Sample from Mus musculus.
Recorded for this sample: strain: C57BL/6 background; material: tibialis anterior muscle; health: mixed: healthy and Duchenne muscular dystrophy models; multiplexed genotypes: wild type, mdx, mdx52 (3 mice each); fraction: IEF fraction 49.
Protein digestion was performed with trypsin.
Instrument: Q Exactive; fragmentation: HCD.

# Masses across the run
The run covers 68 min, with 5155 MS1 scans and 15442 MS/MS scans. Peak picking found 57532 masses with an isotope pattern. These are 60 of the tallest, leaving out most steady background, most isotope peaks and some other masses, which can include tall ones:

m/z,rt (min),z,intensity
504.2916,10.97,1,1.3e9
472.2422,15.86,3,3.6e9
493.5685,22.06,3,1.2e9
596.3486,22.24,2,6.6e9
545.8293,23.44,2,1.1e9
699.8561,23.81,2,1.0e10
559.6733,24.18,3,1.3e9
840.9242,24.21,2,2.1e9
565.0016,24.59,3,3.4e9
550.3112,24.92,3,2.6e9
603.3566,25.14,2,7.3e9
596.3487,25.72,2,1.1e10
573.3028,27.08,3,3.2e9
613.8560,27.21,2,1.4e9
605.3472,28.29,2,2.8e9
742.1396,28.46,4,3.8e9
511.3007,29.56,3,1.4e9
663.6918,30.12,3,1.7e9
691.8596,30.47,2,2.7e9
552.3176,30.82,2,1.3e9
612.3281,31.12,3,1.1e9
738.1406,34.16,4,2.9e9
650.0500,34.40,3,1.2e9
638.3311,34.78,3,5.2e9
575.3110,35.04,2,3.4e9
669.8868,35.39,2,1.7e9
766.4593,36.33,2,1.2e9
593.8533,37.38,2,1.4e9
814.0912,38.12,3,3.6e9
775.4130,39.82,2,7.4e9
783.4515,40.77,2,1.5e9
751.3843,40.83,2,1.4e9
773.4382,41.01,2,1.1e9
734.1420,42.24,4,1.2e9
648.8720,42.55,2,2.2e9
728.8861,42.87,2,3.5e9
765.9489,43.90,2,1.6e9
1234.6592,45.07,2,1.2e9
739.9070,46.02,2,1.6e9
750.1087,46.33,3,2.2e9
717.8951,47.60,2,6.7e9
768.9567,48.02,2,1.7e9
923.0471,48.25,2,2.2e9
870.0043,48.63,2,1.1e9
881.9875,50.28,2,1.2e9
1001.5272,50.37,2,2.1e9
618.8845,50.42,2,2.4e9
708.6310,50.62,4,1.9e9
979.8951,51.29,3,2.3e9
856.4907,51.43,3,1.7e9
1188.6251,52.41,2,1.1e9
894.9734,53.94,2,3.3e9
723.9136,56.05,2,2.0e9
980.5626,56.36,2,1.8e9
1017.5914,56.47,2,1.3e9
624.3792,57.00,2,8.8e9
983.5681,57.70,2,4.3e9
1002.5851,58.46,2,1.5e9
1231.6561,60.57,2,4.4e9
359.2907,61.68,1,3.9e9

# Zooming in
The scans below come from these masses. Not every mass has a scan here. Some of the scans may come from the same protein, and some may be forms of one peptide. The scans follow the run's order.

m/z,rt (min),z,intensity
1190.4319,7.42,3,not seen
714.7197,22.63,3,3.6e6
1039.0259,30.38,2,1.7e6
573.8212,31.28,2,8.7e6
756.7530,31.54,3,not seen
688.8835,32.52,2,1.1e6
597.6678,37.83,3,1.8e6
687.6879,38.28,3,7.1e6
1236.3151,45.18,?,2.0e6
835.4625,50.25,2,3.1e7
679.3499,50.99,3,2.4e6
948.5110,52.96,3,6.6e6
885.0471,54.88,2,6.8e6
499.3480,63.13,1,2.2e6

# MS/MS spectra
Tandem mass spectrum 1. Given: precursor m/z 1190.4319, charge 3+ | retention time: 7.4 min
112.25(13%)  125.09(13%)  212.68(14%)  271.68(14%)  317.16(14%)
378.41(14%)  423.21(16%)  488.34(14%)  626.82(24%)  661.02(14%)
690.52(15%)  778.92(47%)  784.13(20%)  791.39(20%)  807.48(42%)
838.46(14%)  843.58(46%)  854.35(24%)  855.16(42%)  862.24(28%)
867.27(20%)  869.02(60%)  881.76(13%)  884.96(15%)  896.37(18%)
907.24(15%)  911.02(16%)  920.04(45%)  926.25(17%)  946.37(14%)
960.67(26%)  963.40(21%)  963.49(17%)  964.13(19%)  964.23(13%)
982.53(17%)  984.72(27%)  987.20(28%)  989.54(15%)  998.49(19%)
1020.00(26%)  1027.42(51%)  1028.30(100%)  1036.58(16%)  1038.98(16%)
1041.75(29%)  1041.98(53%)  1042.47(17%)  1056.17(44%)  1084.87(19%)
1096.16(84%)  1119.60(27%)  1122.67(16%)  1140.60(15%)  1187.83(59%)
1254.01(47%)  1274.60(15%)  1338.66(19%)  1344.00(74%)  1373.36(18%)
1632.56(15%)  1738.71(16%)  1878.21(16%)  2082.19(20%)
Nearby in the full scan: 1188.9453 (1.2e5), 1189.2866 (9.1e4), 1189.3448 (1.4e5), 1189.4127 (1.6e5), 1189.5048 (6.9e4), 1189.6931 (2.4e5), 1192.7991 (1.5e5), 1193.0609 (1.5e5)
Assigned peaks: none made
Shortlist: none found

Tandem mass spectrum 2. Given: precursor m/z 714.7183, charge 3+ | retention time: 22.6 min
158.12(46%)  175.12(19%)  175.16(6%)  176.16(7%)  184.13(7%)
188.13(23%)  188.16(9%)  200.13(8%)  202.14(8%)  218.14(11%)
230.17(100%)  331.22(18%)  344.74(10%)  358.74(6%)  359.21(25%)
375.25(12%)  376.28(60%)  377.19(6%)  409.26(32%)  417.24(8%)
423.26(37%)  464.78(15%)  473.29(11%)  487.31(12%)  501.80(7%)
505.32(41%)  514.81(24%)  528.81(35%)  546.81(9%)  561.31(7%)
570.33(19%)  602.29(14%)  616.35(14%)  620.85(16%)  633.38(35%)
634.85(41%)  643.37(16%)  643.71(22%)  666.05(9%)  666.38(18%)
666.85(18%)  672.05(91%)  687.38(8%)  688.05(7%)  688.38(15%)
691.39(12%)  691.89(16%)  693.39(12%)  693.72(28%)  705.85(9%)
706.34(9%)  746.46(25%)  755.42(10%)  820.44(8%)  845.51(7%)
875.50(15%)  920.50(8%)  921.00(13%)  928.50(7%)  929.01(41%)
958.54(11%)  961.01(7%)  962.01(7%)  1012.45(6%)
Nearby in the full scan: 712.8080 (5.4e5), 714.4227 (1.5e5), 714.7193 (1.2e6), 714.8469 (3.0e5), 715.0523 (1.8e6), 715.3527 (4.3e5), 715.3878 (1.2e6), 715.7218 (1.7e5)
Assigned peaks: 376.28 is y1, 505.32 is y2, 633.38 is y3, 746.46 is y4, 875.50 is y5, 359.21 is b1, 358.74 is b2^2, 845.51 is b3, 423.26 is b3^2, 487.31 is y2-H2O, 616.35 is y3-NH3, 958.54 is y6-CH4SO, 331.22 is a1, 693.39 is precursor-CH4SO^3, 230.17 is intact tag, 693.72 is precursor-CH4SO^3 13C
Shortlist:
1) (tmt)-EK(tmt)EM(ox)QM(ox)ELQEK(tmt)	99%
Protein: Serine/threonine/tyrosine-interacting-like protein 2 (Styxl2, Q148W8)

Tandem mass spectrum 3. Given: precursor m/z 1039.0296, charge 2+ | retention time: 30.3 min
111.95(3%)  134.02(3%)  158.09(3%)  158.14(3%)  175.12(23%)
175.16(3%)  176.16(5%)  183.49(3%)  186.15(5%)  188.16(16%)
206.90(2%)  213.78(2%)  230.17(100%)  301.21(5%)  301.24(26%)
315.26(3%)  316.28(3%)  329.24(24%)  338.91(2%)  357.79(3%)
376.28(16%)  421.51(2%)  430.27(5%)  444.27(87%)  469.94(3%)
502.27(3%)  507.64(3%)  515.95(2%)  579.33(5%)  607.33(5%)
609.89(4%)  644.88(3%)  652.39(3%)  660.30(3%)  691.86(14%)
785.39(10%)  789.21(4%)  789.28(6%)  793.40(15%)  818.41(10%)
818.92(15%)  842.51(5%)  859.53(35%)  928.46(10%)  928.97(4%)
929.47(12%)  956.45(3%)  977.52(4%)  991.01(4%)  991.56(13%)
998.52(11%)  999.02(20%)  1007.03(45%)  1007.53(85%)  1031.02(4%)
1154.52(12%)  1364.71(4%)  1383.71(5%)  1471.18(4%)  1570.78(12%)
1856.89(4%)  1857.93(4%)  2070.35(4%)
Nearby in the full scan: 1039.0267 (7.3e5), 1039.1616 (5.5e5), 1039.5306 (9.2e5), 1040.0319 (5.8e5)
Assigned peaks: 175.12 is y1, 502.27 is y4, 859.53 is y5, 329.24 is b1, 444.27 is b2, 607.33 is b3, 793.40 is b5, 956.45 is b6, 158.09 is y1-NH3, 842.51 is y5-NH3, 1154.52 is b8-CH4SO, 301.24 is a1, 579.33 is a3, 928.46 is a6, 1007.03 is precursor-CH4SO^2, 230.17 is intact tag, 1007.53 is precursor-CH4SO^2 13C
Shortlist:
1) (tmt)-VDYGEYM(ox)DK(tmt)NNVR	99%
Protein: Single-stranded DNA-binding protein, mitochondrial (Ssbp1, Q9CYR0)

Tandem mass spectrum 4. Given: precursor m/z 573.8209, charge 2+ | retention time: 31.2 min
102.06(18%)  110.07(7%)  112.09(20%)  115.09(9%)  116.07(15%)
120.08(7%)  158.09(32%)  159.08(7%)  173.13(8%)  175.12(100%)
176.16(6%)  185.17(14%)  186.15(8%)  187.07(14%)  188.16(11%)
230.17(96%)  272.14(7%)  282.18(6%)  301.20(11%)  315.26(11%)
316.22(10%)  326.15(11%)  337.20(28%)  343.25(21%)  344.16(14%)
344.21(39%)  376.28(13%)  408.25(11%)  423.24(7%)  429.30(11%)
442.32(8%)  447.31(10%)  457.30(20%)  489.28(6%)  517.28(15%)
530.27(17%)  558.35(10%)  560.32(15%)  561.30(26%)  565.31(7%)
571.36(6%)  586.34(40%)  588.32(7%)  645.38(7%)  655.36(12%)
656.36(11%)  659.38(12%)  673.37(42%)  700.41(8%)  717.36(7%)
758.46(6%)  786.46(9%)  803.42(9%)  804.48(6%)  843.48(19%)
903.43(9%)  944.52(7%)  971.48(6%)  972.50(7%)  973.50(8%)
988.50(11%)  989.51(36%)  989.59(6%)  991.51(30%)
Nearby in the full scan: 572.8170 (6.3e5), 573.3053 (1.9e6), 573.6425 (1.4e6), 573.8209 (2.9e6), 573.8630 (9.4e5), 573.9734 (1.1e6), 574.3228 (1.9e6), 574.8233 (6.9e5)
Assigned peaks: 175.12 is y1, 561.30 is y5, 803.42 is y7, 344.21 is b1, 457.30 is b2, 586.34 is b3, 673.37 is b4, 786.46 is b5, 843.48 is b6, 158.09 is y1-NH3, 344.16 is y3-NH3, 655.36 is b4-H2O, 316.22 is a1, 429.30 is a2, 558.35 is a3, 645.38 is a4, 758.46 is a5, 565.31 is precursor-NH3^2, 159.08 is internal-GE-CO, 187.07 is internal-GE, 102.06 is imm. E, 112.09 is imm. R-NH3, 230.17 is intact tag
Shortlist:
1) (tmt)-NLESLGER	99%
Protein: Small ribosomal subunit protein bS6m (Mrps6, P58064)

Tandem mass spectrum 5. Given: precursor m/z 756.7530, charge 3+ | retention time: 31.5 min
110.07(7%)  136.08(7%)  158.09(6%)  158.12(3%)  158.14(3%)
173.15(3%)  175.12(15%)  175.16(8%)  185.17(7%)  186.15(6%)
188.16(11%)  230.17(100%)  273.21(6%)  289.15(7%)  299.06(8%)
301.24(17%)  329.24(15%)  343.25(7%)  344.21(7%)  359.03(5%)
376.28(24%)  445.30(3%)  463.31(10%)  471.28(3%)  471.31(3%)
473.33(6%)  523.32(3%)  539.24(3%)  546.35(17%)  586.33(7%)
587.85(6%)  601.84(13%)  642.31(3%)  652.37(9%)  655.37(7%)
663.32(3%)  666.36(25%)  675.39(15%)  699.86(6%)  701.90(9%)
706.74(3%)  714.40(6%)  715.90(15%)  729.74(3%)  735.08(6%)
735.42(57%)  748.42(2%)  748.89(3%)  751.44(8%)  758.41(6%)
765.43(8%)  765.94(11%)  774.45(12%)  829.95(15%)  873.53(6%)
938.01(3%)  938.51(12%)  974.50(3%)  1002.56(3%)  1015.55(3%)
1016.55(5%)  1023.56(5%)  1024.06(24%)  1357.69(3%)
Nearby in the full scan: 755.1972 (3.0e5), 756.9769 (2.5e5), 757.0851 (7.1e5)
Assigned peaks: 376.28 is y1, 463.31 is y2, 329.24 is b1, 601.84 is b7^2, 666.36 is b8^2, 715.90 is b9^2, 765.43 is b10^2, 829.95 is b11^2, 546.35 is y3-CH4SO, 675.39 is y4-CH4SO, 774.45 is y5-CH4SO, 873.53 is y6-CH4SO, 301.24 is a1, 445.30 is a3, 735.42 is precursor-CH4SO^3, 230.17 is intact tag, 765.94 is b10^2 13C
Shortlist:
1) (tmt)-VGSENK(tmt)EEVVEM(ox)SK(tmt)	99%
Protein: Serine/threonine/tyrosine-interacting-like protein 2 (Styxl2, Q148W8)

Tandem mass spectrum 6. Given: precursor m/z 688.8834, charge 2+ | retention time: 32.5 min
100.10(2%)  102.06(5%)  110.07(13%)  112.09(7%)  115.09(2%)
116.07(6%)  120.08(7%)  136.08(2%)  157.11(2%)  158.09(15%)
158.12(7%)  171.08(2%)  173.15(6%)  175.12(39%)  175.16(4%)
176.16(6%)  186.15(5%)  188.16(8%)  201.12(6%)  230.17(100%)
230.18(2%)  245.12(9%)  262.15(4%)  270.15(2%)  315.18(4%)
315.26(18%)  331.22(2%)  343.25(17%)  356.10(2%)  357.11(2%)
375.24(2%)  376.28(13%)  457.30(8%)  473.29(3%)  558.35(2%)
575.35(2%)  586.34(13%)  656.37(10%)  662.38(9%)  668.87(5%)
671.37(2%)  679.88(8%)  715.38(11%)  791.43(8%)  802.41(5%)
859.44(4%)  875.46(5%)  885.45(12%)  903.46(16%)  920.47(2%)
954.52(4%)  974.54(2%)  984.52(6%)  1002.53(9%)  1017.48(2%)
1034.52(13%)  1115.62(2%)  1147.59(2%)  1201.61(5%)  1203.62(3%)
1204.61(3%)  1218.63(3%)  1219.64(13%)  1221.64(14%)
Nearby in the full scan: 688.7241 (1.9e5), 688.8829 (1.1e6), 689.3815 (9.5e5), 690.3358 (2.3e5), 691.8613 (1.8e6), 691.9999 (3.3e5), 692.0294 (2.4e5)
Assigned peaks: 175.12 is y1, 262.15 is y2, 375.24 is y3, 575.35 is y5, 662.38 is y6, 791.43 is y7, 920.47 is y8, 1034.52 is y9, 343.25 is b1, 457.30 is b2, 586.34 is b3, 715.38 is b4, 802.41 is b5, 903.46 is b6, 1002.53 is b7, 1115.62 is b8, 157.11 is y1-H2O, 158.09 is y1-NH3, 245.12 is y2-NH3, 1017.48 is y9-NH3, 885.45 is b6-H2O, 984.52 is b7-H2O, 315.26 is a1, 558.35 is a3, 875.46 is a6, 974.54 is a7, 679.88 is precursor-H2O^2, 201.12 is internal-TV, 102.06 is imm. E, 112.09 is imm. R-NH3, 230.17 is intact tag
Shortlist:
1) (tmt)-INEESTVISR	99%
Protein: UDP-glucose:glycoprotein glucosyltransferase 1 (Uggt2, E9Q4X2)

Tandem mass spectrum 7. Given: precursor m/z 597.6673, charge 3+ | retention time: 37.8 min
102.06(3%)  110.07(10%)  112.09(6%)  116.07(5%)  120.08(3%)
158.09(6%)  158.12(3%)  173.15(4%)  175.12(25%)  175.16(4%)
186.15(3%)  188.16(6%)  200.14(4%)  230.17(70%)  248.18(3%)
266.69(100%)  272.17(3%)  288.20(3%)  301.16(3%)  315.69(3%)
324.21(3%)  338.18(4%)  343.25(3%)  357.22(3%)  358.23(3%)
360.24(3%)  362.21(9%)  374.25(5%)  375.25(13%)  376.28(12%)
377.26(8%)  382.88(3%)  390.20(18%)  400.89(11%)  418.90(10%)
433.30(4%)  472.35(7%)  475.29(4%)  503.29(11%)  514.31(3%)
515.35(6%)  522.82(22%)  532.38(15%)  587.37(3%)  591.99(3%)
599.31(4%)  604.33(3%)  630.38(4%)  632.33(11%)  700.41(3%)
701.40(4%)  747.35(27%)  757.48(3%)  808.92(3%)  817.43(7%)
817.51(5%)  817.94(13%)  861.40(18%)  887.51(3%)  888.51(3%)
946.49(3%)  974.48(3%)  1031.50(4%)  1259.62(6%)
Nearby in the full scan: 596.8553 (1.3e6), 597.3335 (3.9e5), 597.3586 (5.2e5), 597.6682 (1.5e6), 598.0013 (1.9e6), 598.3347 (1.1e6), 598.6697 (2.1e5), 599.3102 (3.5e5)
Assigned peaks: 175.12 is y1, 532.38 is y2, 266.69 is y2^2, 324.21 is y3^2, 817.51 is y5, 522.82 is y7^2, 701.40 is y10^2, 390.20 is b1, 503.29 is b2, 632.33 is b3, 747.35 is b4, 861.40 is b5, 974.48 is b6, 1031.50 is b7, 1259.62 is b9, 158.09 is y1-NH3, 515.35 is y2-NH3, 630.38 is y3-NH3, 315.69 is y3-NH3^2, 514.31 is y7-NH3^2, 362.21 is a1, 475.29 is a2, 604.33 is a3, 946.49 is a6, 591.99 is precursor-NH3^3, 102.06 is imm. E, 112.09 is imm. R-NH3, 230.17 is intact tag
Shortlist:
1) (tmt)-C(cam)LEDNLGIDK(tmt)R	99%
Protein: Excitatory amino acid transporter 2 (Slc1a2, P43006)

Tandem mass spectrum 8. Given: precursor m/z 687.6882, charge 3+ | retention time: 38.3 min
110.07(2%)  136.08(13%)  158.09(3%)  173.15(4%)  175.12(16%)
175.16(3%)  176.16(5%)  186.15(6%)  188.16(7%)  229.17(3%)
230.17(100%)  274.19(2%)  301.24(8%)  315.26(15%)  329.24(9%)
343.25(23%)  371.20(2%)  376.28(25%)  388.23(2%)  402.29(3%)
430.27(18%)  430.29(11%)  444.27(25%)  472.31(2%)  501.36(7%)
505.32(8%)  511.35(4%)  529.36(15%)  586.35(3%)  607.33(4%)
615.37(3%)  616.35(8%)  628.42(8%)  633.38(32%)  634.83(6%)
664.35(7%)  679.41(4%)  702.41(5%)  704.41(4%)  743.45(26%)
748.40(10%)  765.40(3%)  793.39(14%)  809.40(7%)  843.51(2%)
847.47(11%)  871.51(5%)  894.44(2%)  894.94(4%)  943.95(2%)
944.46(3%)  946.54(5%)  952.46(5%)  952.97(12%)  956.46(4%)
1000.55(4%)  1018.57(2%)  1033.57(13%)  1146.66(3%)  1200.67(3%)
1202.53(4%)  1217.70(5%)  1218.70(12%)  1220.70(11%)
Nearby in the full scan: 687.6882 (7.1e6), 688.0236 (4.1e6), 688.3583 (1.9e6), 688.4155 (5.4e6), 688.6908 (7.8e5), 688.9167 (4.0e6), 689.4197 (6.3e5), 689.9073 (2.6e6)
Against scan 3, this peptide measures about 16.00 Da lighter. The peaks in common include that scan's b1, b2, b3, b5, b6 and y1.
Assigned peaks: 175.12 is y1, 274.19 is y2, 388.23 is y3, 430.27 is y5^2, 634.83 is y8^2, 809.40 is y11^2, 329.24 is b1, 444.27 is b2, 607.33 is b3, 664.35 is b4, 793.39 is b5, 956.46 is b6, 1202.53 is b8, 894.44 is b11^2, 158.09 is y1-NH3, 371.20 is y3-NH3, 301.24 is a1, 765.40 is a5, 586.35 is internal-K(tmt)NN, 136.08 is imm. Y, 230.17 is intact tag, 894.94 is b11^2 13C
Shortlist:
1) (tmt)-VDYGEYMDK(tmt)NNVR	99%
Protein: Single-stranded DNA-binding protein, mitochondrial (Ssbp1, Q9CYR0)

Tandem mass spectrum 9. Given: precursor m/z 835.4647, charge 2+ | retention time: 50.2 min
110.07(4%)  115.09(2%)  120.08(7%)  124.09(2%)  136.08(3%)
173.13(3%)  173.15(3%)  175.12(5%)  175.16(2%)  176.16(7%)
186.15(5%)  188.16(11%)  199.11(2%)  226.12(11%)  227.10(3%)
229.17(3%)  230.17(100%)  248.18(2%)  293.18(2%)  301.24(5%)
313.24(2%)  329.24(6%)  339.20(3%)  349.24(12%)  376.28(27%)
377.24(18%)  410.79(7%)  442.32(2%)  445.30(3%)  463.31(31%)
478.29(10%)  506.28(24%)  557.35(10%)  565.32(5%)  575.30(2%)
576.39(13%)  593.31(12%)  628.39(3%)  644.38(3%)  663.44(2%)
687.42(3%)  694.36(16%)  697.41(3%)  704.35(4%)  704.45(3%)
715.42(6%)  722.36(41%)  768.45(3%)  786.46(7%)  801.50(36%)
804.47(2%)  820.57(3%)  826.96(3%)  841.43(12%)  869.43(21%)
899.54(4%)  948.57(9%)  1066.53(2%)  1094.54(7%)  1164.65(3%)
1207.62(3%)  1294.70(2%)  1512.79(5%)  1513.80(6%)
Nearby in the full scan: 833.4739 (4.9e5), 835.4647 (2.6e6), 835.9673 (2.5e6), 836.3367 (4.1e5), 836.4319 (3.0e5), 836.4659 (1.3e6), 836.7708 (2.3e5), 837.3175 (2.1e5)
Assigned peaks: 376.28 is y1, 463.31 is y2, 576.39 is y3, 704.45 is y4, 801.50 is y5, 948.57 is y6, 1164.65 is y8, 377.24 is b1, 506.28 is b2, 593.31 is b3, 722.36 is b4, 869.43 is b5, 1094.54 is b7, 1207.62 is b8, 445.30 is y2-H2O, 687.42 is y4-NH3, 575.30 is b3-H2O, 704.35 is b4-H2O, 349.24 is a1, 478.29 is a2, 565.32 is a3, 694.36 is a4, 841.43 is a5, 1066.53 is a7, 826.96 is precursor-NH3^2, 226.12 is internal-PQ, 339.20 is internal-PQI, 120.08 is imm. F, 230.17 is intact tag
Shortlist:
1) (tmt)-FESEFPQISK(tmt)	99%
Protein: Histidine-rich glycoprotein (Hrg, Q9ESB3)

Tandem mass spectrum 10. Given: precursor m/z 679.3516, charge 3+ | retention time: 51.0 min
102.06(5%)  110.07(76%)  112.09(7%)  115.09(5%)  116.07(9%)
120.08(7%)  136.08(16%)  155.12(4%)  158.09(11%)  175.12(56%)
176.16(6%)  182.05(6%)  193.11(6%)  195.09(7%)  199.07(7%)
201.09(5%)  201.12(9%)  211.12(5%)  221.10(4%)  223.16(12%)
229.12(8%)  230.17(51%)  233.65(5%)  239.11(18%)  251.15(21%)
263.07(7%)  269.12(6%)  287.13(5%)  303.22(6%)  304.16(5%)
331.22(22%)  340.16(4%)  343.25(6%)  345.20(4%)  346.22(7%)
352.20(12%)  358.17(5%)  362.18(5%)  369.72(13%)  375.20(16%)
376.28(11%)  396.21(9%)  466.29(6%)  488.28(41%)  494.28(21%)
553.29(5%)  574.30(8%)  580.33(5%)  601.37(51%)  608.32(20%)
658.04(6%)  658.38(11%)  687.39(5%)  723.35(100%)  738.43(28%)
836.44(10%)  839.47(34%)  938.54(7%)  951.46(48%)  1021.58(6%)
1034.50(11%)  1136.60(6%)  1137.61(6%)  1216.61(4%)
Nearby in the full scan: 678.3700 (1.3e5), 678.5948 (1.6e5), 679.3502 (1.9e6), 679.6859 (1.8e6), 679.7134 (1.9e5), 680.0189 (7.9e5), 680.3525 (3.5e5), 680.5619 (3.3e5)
Assigned peaks: 175.12 is y1, 304.16 is y2, 375.20 is y3, 488.28 is y4, 601.37 is y5, 738.43 is y6, 369.72 is y6^2, 839.47 is y7, 938.54 is y8, 331.22 is b1, 494.28 is b2, 608.32 is b3, 723.35 is b4, 836.44 is b5, 951.46 is b6, 158.09 is y1-NH3, 287.13 is y2-NH3, 358.17 is y3-NH3, 1021.58 is y9-CH4SO, 1136.60 is y10-CH4SO, 1034.50 is b7-CH4SO, 303.22 is a1, 466.29 is a2, 580.33 is a3, 201.09 is internal-AE, 201.12 is internal-VT, 211.12 is internal-TH-CO, 221.10 is internal-TH-H2O, 223.16 is internal-HL-CO, 229.12 is internal-DI, 239.11 is internal-TH, 251.15 is internal-HL, 263.07 is internal-DM(ox), 352.20 is internal-THL, 102.06 is imm. E, 110.07 is imm. H, 112.09 is imm. R-NH3, 136.08 is imm. Y, 230.17 is intact tag, 1137.61 is y10-CH4SO 13C
Shortlist:
1) (tmt)-TYNDIDM(ox)VTHLLAER	99%
Protein: Trafficking protein, kinesin binding 2 (Trak2, Q6P9N8)

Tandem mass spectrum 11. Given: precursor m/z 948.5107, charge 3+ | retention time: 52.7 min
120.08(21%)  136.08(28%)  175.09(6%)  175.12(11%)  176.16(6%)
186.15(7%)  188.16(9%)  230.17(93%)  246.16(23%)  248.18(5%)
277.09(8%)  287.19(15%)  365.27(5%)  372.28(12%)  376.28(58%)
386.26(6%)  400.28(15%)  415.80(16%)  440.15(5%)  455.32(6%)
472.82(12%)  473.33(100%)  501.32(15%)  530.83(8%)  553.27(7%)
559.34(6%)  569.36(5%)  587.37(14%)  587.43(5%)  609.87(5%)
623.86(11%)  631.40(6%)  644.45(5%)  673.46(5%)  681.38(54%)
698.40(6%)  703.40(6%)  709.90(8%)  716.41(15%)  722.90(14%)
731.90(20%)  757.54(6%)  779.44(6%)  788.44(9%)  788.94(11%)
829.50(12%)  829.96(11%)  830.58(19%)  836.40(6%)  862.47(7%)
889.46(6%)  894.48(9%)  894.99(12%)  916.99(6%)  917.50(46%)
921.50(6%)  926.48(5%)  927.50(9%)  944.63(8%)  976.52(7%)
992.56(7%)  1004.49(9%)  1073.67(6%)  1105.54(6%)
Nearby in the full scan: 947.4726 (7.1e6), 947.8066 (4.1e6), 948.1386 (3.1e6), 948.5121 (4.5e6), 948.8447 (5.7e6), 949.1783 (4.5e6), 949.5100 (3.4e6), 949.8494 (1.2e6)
Assigned peaks: 376.28 is y1, 830.58 is y3, 415.80 is y3^2, 944.63 is y4, 472.82 is y4^2, 1073.67 is y5, 287.19 is b1, 400.28 is b2, 501.32 is b3, 703.40 is b4, 889.46 is b6, 1004.49 is b7, 1105.54 is b8, 372.28 is a2, 473.33 is a3, 440.15 is internal-M(ox)EY, 569.36 is internal-NPK(tmt), 698.40 is internal-ENPK(tmt), 136.08 is imm. Y, 230.17 is intact tag
Shortlist:
1) (tmt)-GITW(ox)GEDTLM(ox)EYLENPK(tmt)K(tmt)	90%
Protein: Cytochrome c, somatic (Cycs, P62897)

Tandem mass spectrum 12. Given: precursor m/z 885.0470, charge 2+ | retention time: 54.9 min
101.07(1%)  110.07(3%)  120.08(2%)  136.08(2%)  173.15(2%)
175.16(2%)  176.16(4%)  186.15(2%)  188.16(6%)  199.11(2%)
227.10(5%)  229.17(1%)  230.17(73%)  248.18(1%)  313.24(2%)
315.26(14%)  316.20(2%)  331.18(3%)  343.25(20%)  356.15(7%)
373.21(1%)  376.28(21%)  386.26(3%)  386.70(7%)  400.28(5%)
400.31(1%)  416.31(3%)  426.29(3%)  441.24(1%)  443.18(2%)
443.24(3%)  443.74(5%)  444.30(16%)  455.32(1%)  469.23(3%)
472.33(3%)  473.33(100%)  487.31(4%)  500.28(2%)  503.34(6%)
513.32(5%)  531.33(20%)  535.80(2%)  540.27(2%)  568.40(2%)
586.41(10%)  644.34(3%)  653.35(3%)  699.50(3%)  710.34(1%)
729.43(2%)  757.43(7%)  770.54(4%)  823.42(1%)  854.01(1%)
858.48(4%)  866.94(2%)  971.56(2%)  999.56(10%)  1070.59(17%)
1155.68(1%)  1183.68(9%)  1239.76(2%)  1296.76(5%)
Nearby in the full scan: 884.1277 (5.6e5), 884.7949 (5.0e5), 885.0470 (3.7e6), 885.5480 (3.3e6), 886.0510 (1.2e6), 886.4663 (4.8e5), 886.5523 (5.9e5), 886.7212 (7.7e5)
Assigned peaks: 376.28 is y1, 473.33 is y2, 586.41 is y3, 699.50 is y4, 770.54 is y5, 343.25 is b1, 444.30 is b2, 531.33 is b3, 757.43 is b5, 999.56 is b7, 1070.59 is b8, 1183.68 is b9, 1296.76 is b10, 455.32 is y2-H2O, 568.40 is y3-H2O, 426.29 is b2-H2O, 513.32 is b3-H2O, 315.26 is a1, 416.31 is a2, 503.34 is a3, 729.43 is a5, 971.56 is a7, 1155.68 is a9, 199.11 is internal-PE-CO, 227.10 is internal-PE, 356.15 is internal-PEE, 443.18 is internal-SPEE, 469.23 is internal-PEEI, 540.27 is internal-PEEIA, 653.35 is internal-PEEIAL, 230.17 is intact tag
Shortlist:
1) (tmt)-LTSPEEIALLPK(tmt)	99%
Protein: 5-formyltetrahydrofolate cyclo-ligase (Mthfsl, L7N466)

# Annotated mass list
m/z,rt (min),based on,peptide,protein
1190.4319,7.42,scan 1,unassigned,-
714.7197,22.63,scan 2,(tmt)-EK(tmt)EM(ox)QM(ox)ELQEK(tmt),Styxl2
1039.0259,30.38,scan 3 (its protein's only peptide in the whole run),(tmt)-VDYGEYM(ox)DK(tmt)NNVR,Ssbp1 (rests on one peptide)
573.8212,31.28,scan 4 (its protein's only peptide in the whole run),(tmt)-NLESLGER,Mrps6 (rests on one peptide)
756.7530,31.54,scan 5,(tmt)-VGSENK(tmt)EEVVEM(ox)SK(tmt),Styxl2
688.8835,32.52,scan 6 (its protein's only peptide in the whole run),(tmt)-INEESTVISR,Uggt2 (rests on one peptide)
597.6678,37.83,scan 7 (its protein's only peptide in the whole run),(tmt)-C(cam)LEDNLGIDK(tmt)R,Slc1a2 (rests on one peptide)
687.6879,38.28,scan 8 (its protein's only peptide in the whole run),(tmt)-VDYGEYMDK(tmt)NNVR,Ssbp1 (rests on one peptide)
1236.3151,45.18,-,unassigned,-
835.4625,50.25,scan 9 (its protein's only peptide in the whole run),(tmt)-FESEFPQISK(tmt),Hrg (rests on one peptide)
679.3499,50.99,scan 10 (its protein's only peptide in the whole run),(tmt)-TYNDIDM(ox)VTHLLAER,Trak2 (rests on one peptide)
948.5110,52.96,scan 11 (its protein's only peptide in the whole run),(tmt)-GITW(ox)GEDTLM(ox)EYLENPK(tmt)K(tmt),Cycs (rests on one peptide)
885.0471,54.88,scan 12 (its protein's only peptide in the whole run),(tmt)-LTSPEEIALLPK(tmt),Mthfsl (rests on one peptide)
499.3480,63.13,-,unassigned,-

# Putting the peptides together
- Scans 2 and 5: 2 peptides of Serine/threonine/tyrosine-interacting-like protein 2 (Styxl2, Q148W8). These scans cover residues 595-608 and 821-831 of its 1138 residues.